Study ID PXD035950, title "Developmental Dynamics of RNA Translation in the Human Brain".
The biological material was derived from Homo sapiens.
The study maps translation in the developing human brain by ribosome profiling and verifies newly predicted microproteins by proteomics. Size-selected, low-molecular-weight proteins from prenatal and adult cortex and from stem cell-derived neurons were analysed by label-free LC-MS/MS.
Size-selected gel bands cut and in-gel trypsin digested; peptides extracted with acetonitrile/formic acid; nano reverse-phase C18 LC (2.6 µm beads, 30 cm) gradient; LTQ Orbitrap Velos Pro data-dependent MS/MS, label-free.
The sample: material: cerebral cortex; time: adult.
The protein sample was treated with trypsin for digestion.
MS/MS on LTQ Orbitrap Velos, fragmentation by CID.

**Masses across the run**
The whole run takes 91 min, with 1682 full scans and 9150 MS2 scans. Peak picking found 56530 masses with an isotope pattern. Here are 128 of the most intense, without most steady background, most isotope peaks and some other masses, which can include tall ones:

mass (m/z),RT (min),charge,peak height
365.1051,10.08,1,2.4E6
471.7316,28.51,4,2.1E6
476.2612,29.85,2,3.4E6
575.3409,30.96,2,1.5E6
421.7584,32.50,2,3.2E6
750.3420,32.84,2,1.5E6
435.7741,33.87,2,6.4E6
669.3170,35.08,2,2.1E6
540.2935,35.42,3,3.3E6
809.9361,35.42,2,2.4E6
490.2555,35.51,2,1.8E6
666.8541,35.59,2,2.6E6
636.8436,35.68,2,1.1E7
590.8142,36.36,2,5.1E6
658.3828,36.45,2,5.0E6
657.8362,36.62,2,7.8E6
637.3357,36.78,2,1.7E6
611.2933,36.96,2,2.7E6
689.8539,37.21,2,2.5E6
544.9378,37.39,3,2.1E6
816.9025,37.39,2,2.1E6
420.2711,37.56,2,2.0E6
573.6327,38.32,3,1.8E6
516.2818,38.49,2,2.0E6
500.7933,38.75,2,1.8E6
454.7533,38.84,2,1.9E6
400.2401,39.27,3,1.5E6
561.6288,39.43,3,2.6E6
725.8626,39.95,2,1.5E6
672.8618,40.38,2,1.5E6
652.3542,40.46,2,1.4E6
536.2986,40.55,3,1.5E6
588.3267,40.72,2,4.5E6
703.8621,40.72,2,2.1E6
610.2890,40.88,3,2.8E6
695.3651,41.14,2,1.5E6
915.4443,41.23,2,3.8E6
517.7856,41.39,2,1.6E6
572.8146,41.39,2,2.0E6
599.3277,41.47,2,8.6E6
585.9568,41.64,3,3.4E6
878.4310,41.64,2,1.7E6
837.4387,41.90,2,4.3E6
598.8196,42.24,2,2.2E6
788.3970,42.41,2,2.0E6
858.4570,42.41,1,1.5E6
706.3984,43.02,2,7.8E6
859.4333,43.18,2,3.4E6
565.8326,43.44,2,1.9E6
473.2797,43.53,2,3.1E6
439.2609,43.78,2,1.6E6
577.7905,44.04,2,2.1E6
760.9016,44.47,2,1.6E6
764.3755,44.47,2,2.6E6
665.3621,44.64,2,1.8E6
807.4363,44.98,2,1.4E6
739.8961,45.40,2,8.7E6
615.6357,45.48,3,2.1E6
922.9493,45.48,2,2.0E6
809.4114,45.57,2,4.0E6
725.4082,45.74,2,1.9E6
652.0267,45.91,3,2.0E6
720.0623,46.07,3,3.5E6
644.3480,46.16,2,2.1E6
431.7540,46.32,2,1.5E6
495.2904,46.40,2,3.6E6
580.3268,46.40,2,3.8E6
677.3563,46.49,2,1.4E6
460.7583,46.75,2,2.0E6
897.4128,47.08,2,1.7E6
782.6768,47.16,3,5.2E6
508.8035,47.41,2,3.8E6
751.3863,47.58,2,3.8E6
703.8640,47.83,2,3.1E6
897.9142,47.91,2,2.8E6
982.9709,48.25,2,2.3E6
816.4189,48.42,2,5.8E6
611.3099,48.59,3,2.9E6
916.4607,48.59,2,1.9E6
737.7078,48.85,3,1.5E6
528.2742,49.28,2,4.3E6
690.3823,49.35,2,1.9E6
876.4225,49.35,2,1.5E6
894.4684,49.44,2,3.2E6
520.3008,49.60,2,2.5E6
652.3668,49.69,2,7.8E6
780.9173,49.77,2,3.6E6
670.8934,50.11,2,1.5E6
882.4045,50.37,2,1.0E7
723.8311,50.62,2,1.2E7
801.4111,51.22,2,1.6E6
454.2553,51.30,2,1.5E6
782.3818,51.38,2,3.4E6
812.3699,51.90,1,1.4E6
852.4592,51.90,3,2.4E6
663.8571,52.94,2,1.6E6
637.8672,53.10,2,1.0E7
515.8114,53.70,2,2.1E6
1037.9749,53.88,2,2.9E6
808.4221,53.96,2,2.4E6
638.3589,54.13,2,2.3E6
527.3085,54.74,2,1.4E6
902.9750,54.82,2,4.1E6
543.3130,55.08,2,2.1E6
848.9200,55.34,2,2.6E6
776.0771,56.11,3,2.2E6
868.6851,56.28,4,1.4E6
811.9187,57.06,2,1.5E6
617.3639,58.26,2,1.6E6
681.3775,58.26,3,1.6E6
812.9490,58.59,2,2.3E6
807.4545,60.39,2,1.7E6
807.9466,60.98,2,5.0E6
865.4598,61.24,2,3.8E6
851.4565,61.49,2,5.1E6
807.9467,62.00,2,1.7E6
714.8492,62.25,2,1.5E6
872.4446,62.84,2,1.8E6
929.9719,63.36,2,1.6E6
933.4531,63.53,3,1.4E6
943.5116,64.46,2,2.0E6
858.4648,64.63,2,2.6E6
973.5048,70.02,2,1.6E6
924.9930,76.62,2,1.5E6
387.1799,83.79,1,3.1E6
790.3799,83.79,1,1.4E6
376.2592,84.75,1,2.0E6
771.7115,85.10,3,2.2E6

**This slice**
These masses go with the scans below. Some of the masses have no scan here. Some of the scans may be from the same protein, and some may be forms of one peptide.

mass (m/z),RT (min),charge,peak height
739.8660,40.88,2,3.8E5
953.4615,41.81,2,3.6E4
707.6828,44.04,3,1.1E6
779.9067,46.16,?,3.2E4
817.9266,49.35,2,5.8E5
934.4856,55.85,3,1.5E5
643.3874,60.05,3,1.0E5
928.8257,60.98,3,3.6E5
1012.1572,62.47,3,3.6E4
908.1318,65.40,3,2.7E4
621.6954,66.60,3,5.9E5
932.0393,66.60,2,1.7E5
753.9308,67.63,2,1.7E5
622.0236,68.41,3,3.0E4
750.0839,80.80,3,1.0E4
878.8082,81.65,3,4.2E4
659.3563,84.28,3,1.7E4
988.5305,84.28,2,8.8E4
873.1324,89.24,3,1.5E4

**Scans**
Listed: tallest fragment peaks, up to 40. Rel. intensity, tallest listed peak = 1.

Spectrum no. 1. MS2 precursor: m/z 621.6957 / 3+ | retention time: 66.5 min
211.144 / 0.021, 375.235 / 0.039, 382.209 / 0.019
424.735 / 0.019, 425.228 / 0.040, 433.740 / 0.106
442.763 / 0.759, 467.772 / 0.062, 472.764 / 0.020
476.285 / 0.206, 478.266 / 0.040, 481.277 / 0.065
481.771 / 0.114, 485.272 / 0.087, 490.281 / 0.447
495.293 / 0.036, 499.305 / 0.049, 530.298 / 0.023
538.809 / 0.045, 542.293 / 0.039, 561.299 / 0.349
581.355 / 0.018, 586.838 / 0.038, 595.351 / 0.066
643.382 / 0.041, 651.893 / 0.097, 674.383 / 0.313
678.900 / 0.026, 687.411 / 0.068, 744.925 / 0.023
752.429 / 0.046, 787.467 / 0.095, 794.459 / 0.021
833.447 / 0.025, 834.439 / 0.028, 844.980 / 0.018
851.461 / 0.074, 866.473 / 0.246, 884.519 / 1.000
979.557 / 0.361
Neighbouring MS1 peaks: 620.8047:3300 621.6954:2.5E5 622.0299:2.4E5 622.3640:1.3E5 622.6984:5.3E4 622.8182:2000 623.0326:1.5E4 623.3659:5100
Possible peptides:
  KEGGLGPLNIPLLADVTR [99%]
Explained peaks: 375.235 -> y3 | 561.299 -> y5 | 674.383 -> y6 | 787.467 -> y7 | 884.519 -> y8 | 442.763 -> y8^2 | 499.305 -> y9^2 | 485.272 -> b5 | 542.293 -> b6 | 752.429 -> b8 | 866.473 -> b9 | 433.740 -> b9^2 | 979.557 -> b10 | 490.281 -> b10^2 | 538.809 -> b11^2 | 595.351 -> b12^2 | 651.893 -> b13^2 | 687.411 -> b14^2 | 744.925 -> b15^2 | 794.459 -> b16^2 | 844.980 -> b17^2 | 424.735 -> b9-H2O^2 | 425.228 -> b9-NH3^2 | 481.277 -> b10-H2O^2 | 481.771 -> b10-NH3^2 | 530.298 -> b11-NH3^2 | 586.838 -> b12-NH3^2 | 643.382 -> b13-NH3^2 | 678.900 -> b14-NH3^2 | 211.144 -> int. PL | 382.209 -> int. GPLN

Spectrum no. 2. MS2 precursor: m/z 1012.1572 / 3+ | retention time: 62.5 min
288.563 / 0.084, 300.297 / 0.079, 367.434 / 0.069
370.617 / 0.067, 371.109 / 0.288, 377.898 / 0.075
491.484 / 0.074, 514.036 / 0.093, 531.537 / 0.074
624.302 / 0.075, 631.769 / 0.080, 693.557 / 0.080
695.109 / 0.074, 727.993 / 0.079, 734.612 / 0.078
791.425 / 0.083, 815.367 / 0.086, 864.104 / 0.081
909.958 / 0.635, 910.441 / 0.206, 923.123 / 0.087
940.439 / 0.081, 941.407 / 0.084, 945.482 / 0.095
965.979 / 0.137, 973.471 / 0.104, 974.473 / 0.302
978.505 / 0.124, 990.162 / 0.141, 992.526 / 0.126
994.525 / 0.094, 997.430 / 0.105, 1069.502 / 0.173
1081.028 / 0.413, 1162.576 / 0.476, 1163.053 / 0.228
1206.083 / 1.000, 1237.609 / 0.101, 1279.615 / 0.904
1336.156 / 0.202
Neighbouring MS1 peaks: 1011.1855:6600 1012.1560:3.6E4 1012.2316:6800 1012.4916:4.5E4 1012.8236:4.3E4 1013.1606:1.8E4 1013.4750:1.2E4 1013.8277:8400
Possible peptides:
  EYALFSYNVEPIYQHSYTGYYVLSK [90%]
Explained peaks: 909.958 -> y15^2 | 974.473 -> y16^2 | 1081.028 -> y18^2 | 1162.576 -> y19^2 | 1206.083 -> y20^2 | 1279.615 -> y21^2 | 1336.156 -> y22^2 | 624.302 -> b5 | 965.979 -> y16-NH3^2 | 1069.502 -> b9-H2O

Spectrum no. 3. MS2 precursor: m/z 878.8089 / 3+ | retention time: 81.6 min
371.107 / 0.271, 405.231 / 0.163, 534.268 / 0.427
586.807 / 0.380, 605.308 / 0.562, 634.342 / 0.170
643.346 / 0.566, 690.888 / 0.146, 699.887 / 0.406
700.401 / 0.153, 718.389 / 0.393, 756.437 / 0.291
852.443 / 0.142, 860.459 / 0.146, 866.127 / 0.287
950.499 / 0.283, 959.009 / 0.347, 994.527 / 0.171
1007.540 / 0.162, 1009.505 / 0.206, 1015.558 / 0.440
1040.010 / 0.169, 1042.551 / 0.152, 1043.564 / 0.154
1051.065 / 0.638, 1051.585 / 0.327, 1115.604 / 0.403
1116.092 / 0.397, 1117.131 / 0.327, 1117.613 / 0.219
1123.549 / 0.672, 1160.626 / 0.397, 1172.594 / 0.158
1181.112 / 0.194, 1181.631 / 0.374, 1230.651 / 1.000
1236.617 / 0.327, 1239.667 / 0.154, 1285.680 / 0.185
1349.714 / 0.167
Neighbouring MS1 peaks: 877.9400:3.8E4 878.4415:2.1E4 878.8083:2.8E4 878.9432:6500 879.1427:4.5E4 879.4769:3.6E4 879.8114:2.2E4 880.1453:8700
Possible peptides:
  QFLNRDDIGIILINQYIAEMVR [99%]
Explained peaks: 405.231 -> y3 | 534.268 -> y4 | 605.308 -> y5 | 718.389 -> y6 | 1009.505 -> y8 | 1123.549 -> y9 | 1236.617 -> y10 | 1349.714 -> y11 | 1172.594 -> b10 | 586.807 -> b10^2 | 1285.680 -> b11 | 643.346 -> b11^2 | 699.887 -> b12^2 | 756.437 -> b13^2 | 959.009 -> b16^2 | 1015.558 -> b17^2 | 1051.065 -> b18^2 | 1115.604 -> b19^2 | 1181.112 -> b20^2 | 1230.651 -> b21^2 | 634.342 -> b11-H2O^2 | 690.888 -> b12-H2O^2 | 950.499 -> b16-NH3^2 | 1042.551 -> b18-NH3^2

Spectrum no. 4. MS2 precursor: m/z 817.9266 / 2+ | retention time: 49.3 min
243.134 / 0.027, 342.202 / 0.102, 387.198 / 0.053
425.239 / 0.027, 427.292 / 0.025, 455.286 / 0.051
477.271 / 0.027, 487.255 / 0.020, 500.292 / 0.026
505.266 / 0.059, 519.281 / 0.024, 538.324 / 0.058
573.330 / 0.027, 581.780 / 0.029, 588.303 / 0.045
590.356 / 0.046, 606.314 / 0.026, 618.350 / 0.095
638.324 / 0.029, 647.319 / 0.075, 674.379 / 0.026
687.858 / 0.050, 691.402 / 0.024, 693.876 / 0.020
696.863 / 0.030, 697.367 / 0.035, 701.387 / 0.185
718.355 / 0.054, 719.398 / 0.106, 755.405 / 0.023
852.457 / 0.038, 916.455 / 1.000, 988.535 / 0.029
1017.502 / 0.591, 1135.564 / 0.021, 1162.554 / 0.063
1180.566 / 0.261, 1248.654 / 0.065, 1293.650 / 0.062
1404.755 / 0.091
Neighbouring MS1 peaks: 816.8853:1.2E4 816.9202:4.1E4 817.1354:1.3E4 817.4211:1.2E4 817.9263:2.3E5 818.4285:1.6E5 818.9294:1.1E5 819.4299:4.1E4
Possible peptides:
  IEVLYTPTAM(+15.99)IRPD [99%]
Explained peaks: 387.198 -> y3 | 647.319 -> y5 | 718.355 -> y6 | 916.455 -> y8 | 1017.502 -> y9 | 1180.566 -> y10 | 1293.650 -> y11 | 696.863 -> y12^2 | 243.134 -> b2 | 342.202 -> b3 | 455.286 -> b4 | 618.350 -> b5 | 719.398 -> b6 | 988.535 -> b9 | 1135.564 -> b10 | 1248.654 -> b11 | 1404.755 -> b12 | 755.405 -> y7-CH4SO | 852.457 -> y8-CH4SO | 1162.554 -> y10-H2O | 581.780 -> y10-H2O^2 | 638.324 -> y11-H2O^2 | 687.858 -> y12-H2O^2 | 701.387 -> b6-H2O | 693.876 -> b12-H2O^2 | 427.292 -> a4 | 590.356 -> a5 | 691.402 -> a6 | 477.271 -> int. VLYT | 505.266 -> int. EVLY | 697.367 -> y12^2+i

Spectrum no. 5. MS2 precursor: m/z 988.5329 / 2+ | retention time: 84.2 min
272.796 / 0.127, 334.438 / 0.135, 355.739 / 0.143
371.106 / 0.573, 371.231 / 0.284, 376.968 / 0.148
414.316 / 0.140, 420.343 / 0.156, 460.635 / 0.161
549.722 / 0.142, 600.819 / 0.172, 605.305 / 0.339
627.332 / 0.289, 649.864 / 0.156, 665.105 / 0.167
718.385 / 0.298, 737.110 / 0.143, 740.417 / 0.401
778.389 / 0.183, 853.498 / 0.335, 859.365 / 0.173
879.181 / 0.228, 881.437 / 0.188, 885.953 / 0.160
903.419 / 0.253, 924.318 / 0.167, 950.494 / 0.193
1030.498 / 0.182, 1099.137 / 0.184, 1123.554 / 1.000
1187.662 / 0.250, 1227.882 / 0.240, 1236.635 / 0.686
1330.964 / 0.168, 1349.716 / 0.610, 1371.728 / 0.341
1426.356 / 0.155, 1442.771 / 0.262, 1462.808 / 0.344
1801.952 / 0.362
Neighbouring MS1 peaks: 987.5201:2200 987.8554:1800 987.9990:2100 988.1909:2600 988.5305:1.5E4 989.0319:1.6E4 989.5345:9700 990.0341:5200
Relative to scan 3, this peptide measures about 658.35 Da lighter. Shared peaks include that scan's y5, y6, y9, y10 and y11. Moved by the same mass: that scan's b11 to 627.332 (b6 here).
Possible peptides:
  DDIGIILINQYIAEMVR [99%]
Explained peaks: 605.305 -> y5 | 718.385 -> y6 | 1123.554 -> y9 | 1236.635 -> y10 | 1349.716 -> y11 | 1462.808 -> y12 | 627.332 -> b6 | 740.417 -> b7 | 853.498 -> b8 | 1371.728 -> b12 | 1442.771 -> b13 | 1801.952 -> b16

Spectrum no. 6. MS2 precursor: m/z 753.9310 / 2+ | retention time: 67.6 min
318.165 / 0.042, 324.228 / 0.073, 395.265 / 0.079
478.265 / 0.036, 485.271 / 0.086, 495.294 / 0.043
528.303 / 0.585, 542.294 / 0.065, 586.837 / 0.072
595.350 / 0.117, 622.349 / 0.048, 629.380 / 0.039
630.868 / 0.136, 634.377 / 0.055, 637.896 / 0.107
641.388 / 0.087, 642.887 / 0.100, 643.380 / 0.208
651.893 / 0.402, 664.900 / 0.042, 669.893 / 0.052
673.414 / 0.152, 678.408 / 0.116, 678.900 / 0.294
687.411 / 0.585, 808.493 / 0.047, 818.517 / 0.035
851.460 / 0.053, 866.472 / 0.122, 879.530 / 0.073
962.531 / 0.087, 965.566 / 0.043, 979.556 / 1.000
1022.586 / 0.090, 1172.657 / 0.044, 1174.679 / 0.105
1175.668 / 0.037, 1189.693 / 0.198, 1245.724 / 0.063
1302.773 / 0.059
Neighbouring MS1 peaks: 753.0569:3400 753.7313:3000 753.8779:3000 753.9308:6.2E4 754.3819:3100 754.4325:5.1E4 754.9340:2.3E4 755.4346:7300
Compared with scan 1, this peptide measures about 356.22 Da lighter. The peaks in common include scan 1's b5, b6, b9, b10, b12^2, b13^2 and b14^2. Shifted by that mass: that scan's y6 to 318.165 (y3 here), y8 to 528.303 (y5 here).
Possible peptides:
  KEGGLGPLNIPLLAD [99%]
Explained peaks: 318.165 -> y3 | 528.303 -> y5 | 641.388 -> y6 | 965.566 -> y9 | 1022.586 -> y10 | 485.271 -> b5 | 542.294 -> b6 | 866.472 -> b9 | 979.556 -> b10 | 1189.693 -> b12 | 595.350 -> b12^2 | 1302.773 -> b13 | 651.893 -> b13^2 | 687.411 -> b14^2 | 1174.679 -> y12-H2O | 1175.668 -> y12-NH3 | 962.531 -> b10-NH3 | 1172.657 -> b12-NH3 | 586.837 -> b12-NH3^2 | 642.887 -> b13-H2O^2 | 643.380 -> b13-NH3^2 | 678.408 -> b14-H2O^2 | 678.900 -> b14-NH3^2 | 324.228 -> int. IPL | 395.265 -> int. PLLA

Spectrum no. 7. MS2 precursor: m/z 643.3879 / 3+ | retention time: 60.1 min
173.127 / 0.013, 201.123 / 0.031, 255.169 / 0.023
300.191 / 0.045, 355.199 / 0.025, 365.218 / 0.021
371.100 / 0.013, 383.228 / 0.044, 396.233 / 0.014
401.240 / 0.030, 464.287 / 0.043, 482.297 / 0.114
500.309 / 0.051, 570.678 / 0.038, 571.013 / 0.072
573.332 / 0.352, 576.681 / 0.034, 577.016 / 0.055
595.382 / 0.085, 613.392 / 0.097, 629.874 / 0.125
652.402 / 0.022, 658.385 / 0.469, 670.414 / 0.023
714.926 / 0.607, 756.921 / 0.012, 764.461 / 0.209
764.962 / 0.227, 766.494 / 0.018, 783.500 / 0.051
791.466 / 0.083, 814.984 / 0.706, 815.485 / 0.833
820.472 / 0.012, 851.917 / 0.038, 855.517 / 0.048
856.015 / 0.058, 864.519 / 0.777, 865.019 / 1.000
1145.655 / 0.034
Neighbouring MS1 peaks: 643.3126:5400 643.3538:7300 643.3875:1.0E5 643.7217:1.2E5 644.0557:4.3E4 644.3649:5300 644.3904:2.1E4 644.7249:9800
Possible peptides:
  SLVTVLGIPQ(+0.98)KPIITGYK [85%]
Explained peaks: 791.466 -> y7 | 396.233 -> y7^2 | 1145.655 -> y10 | 573.332 -> y10^2 | 629.874 -> y11^2 | 658.385 -> y12^2 | 714.926 -> y13^2 | 764.461 -> y14^2 | 814.984 -> y15^2 | 864.519 -> y16^2 | 576.681 -> y16^3 | 201.123 -> b2 | 300.191 -> b3 | 401.240 -> b4 | 500.309 -> b5 | 613.392 -> b6 | 670.414 -> b7 | 783.500 -> b8 | 855.517 -> y16-H2O^2 | 383.228 -> b4-H2O | 482.297 -> b5-H2O | 595.382 -> b6-H2O | 652.402 -> b7-H2O | 173.127 -> a2 | 355.199 -> int. PQ(+0.98)K | 577.016 -> y16^3+i | 764.962 -> y14^2+i | 815.485 -> y15^2+i | 856.015 -> y16-H2O^2+i | 865.019 -> y16^2+i

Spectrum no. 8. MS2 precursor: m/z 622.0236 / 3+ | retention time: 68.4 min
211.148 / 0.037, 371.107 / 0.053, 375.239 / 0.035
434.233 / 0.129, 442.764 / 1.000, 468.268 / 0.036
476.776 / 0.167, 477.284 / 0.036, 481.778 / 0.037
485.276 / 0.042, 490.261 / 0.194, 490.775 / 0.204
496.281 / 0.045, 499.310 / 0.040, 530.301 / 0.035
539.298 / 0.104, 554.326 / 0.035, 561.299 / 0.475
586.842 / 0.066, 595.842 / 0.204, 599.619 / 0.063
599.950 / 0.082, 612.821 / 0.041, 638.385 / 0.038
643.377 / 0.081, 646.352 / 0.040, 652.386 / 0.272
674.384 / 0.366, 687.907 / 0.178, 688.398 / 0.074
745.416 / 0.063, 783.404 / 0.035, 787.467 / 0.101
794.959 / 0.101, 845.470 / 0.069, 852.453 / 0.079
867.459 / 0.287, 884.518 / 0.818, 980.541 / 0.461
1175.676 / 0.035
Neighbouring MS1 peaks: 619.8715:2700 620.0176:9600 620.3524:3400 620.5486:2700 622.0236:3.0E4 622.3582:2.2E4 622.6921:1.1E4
Relative to scan 1, this peptide measures about 0.98 Da heavier. Recurring here: scan 1's b5, y3, y5, y6, y7, y8, y8^2 and y9^2. Moved by the same mass, divided by the ion's charge: scan 1's b9 to 867.459, b9^2 to 434.233, b10 to 980.541, b10^2 to 490.775, b11^2 to 539.298.
Possible peptides:
  KEGGLGPLN(+0.98)IPLLADVTR [90%]
Explained peaks: 375.239 -> y3 | 490.261 -> y4 | 561.299 -> y5 | 674.384 -> y6 | 787.467 -> y7 | 884.518 -> y8 | 442.764 -> y8^2 | 499.310 -> y9^2 | 485.276 -> b5 | 867.459 -> b9 | 434.233 -> b9^2 | 980.541 -> b10 | 490.775 -> b10^2 | 539.298 -> b11^2 | 595.842 -> b12^2 | 652.386 -> b13^2 | 687.907 -> b14^2 | 745.416 -> b15^2 | 794.959 -> b16^2 | 845.470 -> b17^2 | 530.301 -> b11-H2O^2 | 586.842 -> b12-H2O^2 | 643.377 -> b13-H2O^2

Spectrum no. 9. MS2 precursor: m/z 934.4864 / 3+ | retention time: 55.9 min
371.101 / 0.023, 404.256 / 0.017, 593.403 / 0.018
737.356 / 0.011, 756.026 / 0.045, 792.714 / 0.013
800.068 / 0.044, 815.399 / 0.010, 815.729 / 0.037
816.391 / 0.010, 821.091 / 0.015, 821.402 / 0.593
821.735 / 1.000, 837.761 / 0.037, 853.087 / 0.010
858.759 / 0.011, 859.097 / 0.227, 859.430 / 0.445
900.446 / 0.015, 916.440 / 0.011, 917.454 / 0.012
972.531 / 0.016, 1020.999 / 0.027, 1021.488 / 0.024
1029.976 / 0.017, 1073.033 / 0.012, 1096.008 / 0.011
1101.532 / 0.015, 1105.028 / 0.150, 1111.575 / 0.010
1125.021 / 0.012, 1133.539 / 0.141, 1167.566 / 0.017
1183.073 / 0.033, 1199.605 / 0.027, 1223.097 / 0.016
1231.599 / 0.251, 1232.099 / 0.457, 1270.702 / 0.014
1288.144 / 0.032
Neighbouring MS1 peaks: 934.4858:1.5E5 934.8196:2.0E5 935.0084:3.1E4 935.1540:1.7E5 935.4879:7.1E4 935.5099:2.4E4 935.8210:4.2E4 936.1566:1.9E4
Possible peptides:
  LILPVGPAGGN(+0.98)QM(+15.99)LEQYDKLQDGSIK [25%]
  LILPVGPAGGNQ(+0.98)M(+15.99)LEQYDKLQDGSIK [20%]
  LILPVGPAGGNQM(+15.99)LEQ(+0.98)YDKLQDGSIK [20%]
  LILPVGPAGGNQM(+15.99)LEQYDKLQ(+0.98)DGSIK [20%]
The fragments leave the site open.
Explained peaks, assuming the first: 404.256 -> y4 | 1105.028 -> y20^2 | 1133.539 -> y21^2 | 1183.073 -> y22^2 | 1231.599 -> y23^2 | 821.402 -> y23^3 | 1288.144 -> y24^2 | 859.097 -> y24^3 | 593.403 -> b6 | 1199.605 -> b22^2 | 1073.033 -> y20-CH4SO^2 | 1125.021 -> y21-NH3^2 | 1223.097 -> y23-NH3^2 | 821.735 -> y23^3+i | 859.430 -> y24^3+i | 1232.099 -> y23^2+i

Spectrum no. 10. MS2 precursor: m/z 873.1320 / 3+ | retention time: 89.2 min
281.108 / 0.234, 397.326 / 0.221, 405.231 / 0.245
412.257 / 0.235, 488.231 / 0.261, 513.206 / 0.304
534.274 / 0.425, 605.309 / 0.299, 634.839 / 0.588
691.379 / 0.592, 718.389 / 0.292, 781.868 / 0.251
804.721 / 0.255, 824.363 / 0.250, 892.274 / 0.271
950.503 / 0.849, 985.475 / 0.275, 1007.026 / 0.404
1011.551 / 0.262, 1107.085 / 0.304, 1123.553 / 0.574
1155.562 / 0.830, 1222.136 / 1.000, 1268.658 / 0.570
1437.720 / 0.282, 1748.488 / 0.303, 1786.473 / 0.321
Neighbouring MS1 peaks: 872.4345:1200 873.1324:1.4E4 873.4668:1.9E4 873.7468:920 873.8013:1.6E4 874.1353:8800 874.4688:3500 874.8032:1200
Compared with scan 3, this peptide measures about 17.03 Da lighter. Shared peaks include scan 3's y3, y4, y5, y6 and y9. Moved by the same mass, divided by the ion's charge: scan 3's b10 to 1155.562, b11 to 1268.658, b11^2 to 634.839, b12^2 to 691.379, b16^2 to 950.503.
Possible peptides:
  (-17.03)-QFLNRDDIGIILINQYIAEMVR [90%]
Explained peaks: 405.231 -> y3 | 534.274 -> y4 | 605.309 -> y5 | 718.389 -> y6 | 1123.553 -> y9 | 985.475 -> b8 | 1155.562 -> b10 | 1268.658 -> b11 | 634.839 -> b11^2 | 691.379 -> b12^2 | 950.503 -> b16^2 | 1007.026 -> b17^2 | 1107.085 -> b19^2 | 1222.136 -> b21^2

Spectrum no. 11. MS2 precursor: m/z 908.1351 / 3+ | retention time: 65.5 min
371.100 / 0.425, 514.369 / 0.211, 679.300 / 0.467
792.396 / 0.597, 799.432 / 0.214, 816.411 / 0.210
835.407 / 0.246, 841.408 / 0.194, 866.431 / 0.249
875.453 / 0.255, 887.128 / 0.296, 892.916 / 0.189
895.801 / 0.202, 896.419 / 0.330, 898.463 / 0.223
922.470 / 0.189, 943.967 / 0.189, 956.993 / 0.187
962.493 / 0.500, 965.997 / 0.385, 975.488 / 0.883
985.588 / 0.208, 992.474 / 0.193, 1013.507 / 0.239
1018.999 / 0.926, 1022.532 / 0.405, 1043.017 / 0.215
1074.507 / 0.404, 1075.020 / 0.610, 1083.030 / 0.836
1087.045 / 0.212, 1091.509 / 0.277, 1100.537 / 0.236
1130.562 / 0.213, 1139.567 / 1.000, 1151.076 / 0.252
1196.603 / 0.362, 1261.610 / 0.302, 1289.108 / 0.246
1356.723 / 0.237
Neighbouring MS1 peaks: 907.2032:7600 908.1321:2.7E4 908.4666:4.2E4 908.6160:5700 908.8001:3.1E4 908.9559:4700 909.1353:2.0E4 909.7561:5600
Possible peptides:
  VTMILQSPSFREELEGLIQEQM(+15.99)K [90%]
Explained peaks: 679.300 -> y5 | 792.396 -> y6 | 962.493 -> y8 | 975.488 -> y16^2 | 1018.999 -> y17^2 | 1083.030 -> y18^2 | 1139.567 -> y19^2 | 816.411 -> b14^2 | 965.997 -> b17^2 | 1022.532 -> b18^2 | 1151.076 -> b20^2 | 1074.507 -> y9-NH3 | 1130.562 -> y19-H2O^2 | 956.993 -> b17-H2O^2

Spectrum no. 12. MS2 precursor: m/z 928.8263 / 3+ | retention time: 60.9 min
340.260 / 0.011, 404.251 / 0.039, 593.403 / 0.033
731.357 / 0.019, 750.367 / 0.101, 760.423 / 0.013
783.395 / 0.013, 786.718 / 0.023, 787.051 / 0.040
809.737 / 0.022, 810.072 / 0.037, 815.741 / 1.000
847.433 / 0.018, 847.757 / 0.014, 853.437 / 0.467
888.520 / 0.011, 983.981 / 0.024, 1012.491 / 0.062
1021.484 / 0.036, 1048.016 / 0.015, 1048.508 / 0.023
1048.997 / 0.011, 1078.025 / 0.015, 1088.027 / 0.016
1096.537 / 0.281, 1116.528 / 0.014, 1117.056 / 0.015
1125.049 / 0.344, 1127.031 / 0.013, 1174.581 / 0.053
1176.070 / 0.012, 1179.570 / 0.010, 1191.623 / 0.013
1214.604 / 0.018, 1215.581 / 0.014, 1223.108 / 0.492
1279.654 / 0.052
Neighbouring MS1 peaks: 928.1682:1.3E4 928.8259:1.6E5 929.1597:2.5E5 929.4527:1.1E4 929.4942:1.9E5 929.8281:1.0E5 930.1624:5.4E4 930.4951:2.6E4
Possible peptides:
  LILPVGPAGGNQMLEQYDKLQDGSIK [90%]
Explained peaks: 404.251 -> y4 | 760.423 -> y7 | 888.520 -> y8 | 983.981 -> y17^2 | 1012.491 -> y18^2 | 1048.016 -> y19^2 | 1096.537 -> y20^2 | 1125.049 -> y21^2 | 1174.581 -> y22^2 | 1223.108 -> y23^2 | 815.741 -> y23^3 | 1279.654 -> y24^2 | 853.437 -> y24^3 | 340.260 -> b3 | 593.403 -> b6 | 1088.027 -> y20-NH3^2 | 1116.528 -> y21-NH3^2 | 1214.604 -> y23-NH3^2

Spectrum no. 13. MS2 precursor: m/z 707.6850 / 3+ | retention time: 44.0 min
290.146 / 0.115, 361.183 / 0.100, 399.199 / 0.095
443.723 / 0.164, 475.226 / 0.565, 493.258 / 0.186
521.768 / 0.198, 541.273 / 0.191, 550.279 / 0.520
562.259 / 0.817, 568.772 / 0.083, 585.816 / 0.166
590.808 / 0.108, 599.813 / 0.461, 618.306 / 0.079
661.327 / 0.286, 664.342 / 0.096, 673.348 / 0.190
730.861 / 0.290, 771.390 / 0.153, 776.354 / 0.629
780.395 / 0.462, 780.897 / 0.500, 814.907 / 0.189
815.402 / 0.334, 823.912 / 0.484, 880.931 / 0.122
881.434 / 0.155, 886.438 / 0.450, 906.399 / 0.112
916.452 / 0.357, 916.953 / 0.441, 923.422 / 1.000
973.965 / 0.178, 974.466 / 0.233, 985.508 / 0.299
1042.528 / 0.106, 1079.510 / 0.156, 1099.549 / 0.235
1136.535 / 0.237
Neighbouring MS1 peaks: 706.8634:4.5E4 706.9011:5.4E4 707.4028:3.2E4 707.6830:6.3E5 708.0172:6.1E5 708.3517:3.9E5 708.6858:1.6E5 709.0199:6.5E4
Possible peptides:
  RGTGGVDTAAVGGVFDVSNADR [99%]
Explained peaks: 290.146 -> y2 | 361.183 -> y3 | 475.226 -> y4 | 562.259 -> y5 | 661.327 -> y6 | 776.354 -> y7 | 923.422 -> y8 | 1079.510 -> y10 | 1136.535 -> y11 | 568.772 -> y11^2 | 618.306 -> y12^2 | 815.402 -> b9 | 886.438 -> b10 | 443.723 -> b10^2 | 985.508 -> b11 | 493.258 -> b11^2 | 1042.528 -> b12 | 521.768 -> b12^2 | 1099.549 -> b13 | 550.279 -> b13^2 | 599.813 -> b14^2 | 673.348 -> b15^2 | 730.861 -> b16^2 | 780.395 -> b17^2 | 823.912 -> b18^2 | 880.931 -> b19^2 | 916.452 -> b20^2 | 973.965 -> b21^2 | 906.399 -> y8-NH3 | 974.466 -> y21-NH3^2 | 399.199 -> b9-H2O^2 | 541.273 -> b13-H2O^2 | 590.808 -> b14-H2O^2 | 664.342 -> b15-H2O^2 | 771.390 -> b17-H2O^2 | 814.907 -> b18-H2O^2 | 780.897 -> b17^2+i | 881.434 -> b19^2+i | 916.953 -> b20^2+i

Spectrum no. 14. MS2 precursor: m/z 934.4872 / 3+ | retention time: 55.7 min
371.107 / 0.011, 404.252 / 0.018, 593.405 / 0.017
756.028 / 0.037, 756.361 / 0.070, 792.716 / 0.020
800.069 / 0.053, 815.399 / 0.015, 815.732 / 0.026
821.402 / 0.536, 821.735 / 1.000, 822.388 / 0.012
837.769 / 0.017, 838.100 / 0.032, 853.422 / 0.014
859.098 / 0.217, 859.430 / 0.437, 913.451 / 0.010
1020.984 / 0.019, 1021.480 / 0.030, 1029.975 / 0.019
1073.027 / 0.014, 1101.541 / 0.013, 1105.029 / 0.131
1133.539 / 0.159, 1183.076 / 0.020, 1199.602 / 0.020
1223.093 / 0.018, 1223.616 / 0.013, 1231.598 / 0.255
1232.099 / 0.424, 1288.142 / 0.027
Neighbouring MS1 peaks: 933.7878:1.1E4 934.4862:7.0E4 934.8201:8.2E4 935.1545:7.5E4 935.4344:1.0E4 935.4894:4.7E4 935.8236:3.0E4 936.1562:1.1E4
Possible peptides:
  LILPVGPAGGN(+0.98)QM(+15.99)LEQYDKLQDGSIK [25%]
  LILPVGPAGGNQ(+0.98)M(+15.99)LEQYDKLQDGSIK [20%]
  LILPVGPAGGNQM(+15.99)LEQ(+0.98)YDKLQDGSIK [20%]
  LILPVGPAGGNQM(+15.99)LEQYDKLQ(+0.98)DGSIK [20%]
The fragments leave the site open.
Explained peaks, assuming the first: 404.252 -> y4 | 1020.984 -> y18^2 | 1105.029 -> y20^2 | 1133.539 -> y21^2 | 1183.076 -> y22^2 | 1231.598 -> y23^2 | 821.402 -> y23^3 | 1288.142 -> y24^2 | 859.098 -> y24^3 | 593.405 -> b6 | 1199.602 -> b22^2 | 1073.027 -> y20-CH4SO^2 | 1101.541 -> y21-CH4SO^2 | 1223.093 -> y23-NH3^2 | 821.735 -> y23^3+i | 859.430 -> y24^3+i | 1021.480 -> y18^2+i | 1232.099 -> y23^2+i

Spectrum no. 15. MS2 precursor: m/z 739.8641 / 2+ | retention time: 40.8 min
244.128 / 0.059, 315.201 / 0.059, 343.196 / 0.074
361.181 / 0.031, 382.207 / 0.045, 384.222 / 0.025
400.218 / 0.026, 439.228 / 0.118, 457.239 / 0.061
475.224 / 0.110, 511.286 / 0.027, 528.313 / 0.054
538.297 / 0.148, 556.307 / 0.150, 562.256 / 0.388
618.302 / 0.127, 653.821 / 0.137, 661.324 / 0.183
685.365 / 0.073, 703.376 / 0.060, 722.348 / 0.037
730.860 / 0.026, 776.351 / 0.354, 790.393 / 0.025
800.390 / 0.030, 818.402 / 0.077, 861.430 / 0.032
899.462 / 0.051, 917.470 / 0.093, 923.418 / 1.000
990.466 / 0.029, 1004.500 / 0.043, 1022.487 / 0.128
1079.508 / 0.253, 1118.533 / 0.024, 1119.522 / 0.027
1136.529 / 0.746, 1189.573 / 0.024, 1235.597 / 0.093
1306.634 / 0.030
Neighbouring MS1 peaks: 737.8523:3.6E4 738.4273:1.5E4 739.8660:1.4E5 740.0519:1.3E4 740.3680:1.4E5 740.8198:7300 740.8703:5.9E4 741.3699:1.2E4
Against scan 13, the neutral mass is about 642.32 Da lighter. Recurring here: scan 13's y4, y5, y6, y7, y8, y10, y11 and y12^2. Shifted by that mass: scan 13's b11 to 343.196 (b4 here), b12 to 400.218 (b5 here), b13 to 457.239 (b6 here).
Possible peptides:
  TAAVGGVFDVSNADR [99%]
Explained peaks: 361.181 -> y3 | 475.224 -> y4 | 562.256 -> y5 | 661.324 -> y6 | 776.351 -> y7 | 923.418 -> y8 | 1022.487 -> y9 | 1079.508 -> y10 | 1136.529 -> y11 | 1235.597 -> y12 | 618.302 -> y12^2 | 1306.634 -> y13 | 653.821 -> y13^2 | 244.128 -> b3 | 343.196 -> b4 | 400.218 -> b5 | 457.239 -> b6 | 556.307 -> b7 | 703.376 -> b8 | 818.402 -> b9 | 917.470 -> b10 | 1004.500 -> b11 | 1189.573 -> b13 | 382.207 -> b5-H2O | 439.228 -> b6-H2O | 538.297 -> b7-H2O | 685.365 -> b8-H2O | 800.390 -> b9-H2O | 899.462 -> b10-H2O | 315.201 -> a4 | 528.313 -> a7 | 730.860 -> precursor-H2O^2

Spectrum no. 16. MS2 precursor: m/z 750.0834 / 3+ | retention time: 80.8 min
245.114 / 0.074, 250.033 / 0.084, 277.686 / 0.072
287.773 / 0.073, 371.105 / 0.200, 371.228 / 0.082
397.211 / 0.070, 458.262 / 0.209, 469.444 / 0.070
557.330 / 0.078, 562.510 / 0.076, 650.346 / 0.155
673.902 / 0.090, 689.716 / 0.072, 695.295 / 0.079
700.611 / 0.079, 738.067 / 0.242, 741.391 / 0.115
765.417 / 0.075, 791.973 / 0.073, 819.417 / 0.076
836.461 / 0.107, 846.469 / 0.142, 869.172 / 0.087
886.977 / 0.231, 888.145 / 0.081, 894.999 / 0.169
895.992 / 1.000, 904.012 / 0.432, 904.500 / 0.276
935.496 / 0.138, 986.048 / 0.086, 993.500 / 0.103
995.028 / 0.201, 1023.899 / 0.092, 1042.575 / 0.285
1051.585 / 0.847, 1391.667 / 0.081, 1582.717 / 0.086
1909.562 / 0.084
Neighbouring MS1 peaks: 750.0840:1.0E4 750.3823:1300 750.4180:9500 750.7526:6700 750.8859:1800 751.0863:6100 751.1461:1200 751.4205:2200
Possible peptides:
  QVDVPTLTGAFGILAAHVPTLQ [90%]
Explained peaks: 458.262 -> y4 | 557.330 -> y5 | 765.417 -> y7 | 836.461 -> y8 | 904.012 -> y18^2 | 846.469 -> b17^2 | 895.992 -> b18^2 | 995.028 -> b20^2 | 1051.585 -> b21^2 | 894.999 -> y18-H2O^2 | 886.977 -> b18-H2O^2 | 986.048 -> b20-H2O^2 | 1042.575 -> b21-H2O^2

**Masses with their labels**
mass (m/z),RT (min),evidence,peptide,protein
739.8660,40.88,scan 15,TAAVGGVFDVSNADR,CKB
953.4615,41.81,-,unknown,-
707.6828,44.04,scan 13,RGTGGVDTAAVGGVFDVSNADR,CKB
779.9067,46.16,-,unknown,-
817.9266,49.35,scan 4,IEVLYTPTAM(+15.99)IRPD,CADM3
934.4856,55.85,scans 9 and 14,LILPVGPAGGN(+0.98)QM(+15.99)LEQYDKLQDGSIK (site uncertain),PCMT1
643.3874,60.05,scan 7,SLVTVLGIPQ(+0.98)KPIITGYK,CADM3
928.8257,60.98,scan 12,LILPVGPAGGNQMLEQYDKLQDGSIK,PCMT1
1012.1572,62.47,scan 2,EYALFSYNVEPIYQHSYTGYYVLSK,DPP6
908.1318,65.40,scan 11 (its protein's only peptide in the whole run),VTMILQSPSFREELEGLIQEQM(+15.99)K,ADD2 (rests on one peptide)
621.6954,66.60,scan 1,KEGGLGPLNIPLLADVTR,PRDX2
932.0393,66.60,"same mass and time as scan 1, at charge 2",KEGGLGPLNIPLLADVTR,PRDX2
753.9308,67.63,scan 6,KEGGLGPLNIPLLAD,PRDX2
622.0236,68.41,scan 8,KEGGLGPLN(+0.98)IPLLADVTR,PRDX2
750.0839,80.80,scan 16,QVDVPTLTGAFGILAAHVPTLQ,ATP5F1D
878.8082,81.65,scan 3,QFLNRDDIGIILINQYIAEMVR,ATP6V1F
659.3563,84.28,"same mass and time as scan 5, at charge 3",DDIGIILINQYIAEMVR,ATP6V1F
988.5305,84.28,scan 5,DDIGIILINQYIAEMVR,ATP6V1F
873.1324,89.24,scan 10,(-17.03)-QFLNRDDIGIILINQYIAEMVR,ATP6V1F

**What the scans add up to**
- Scans 1, 6 and 8: 2 peptides of Peroxiredoxin-2 (PRDX2, P32119). These scans cover residues 92-109 of its 198 residues.
- Scans 3, 5 and 10: 2 peptides of V-type proton ATPase subunit F (ATP6V1F, Q16864). These scans cover residues 54-75 of its 119 residues.
- Scans 4 and 7: 2 peptides of Cell adhesion molecule 3 (CADM3, Q8N126). These scans cover residues 122-139 and 227-240 of its 398 residues.
- Scans 13 and 15: 2 peptides of Creatine kinase B-type (CKB, P12277). These scans cover residues 320-341 of its 381 residues.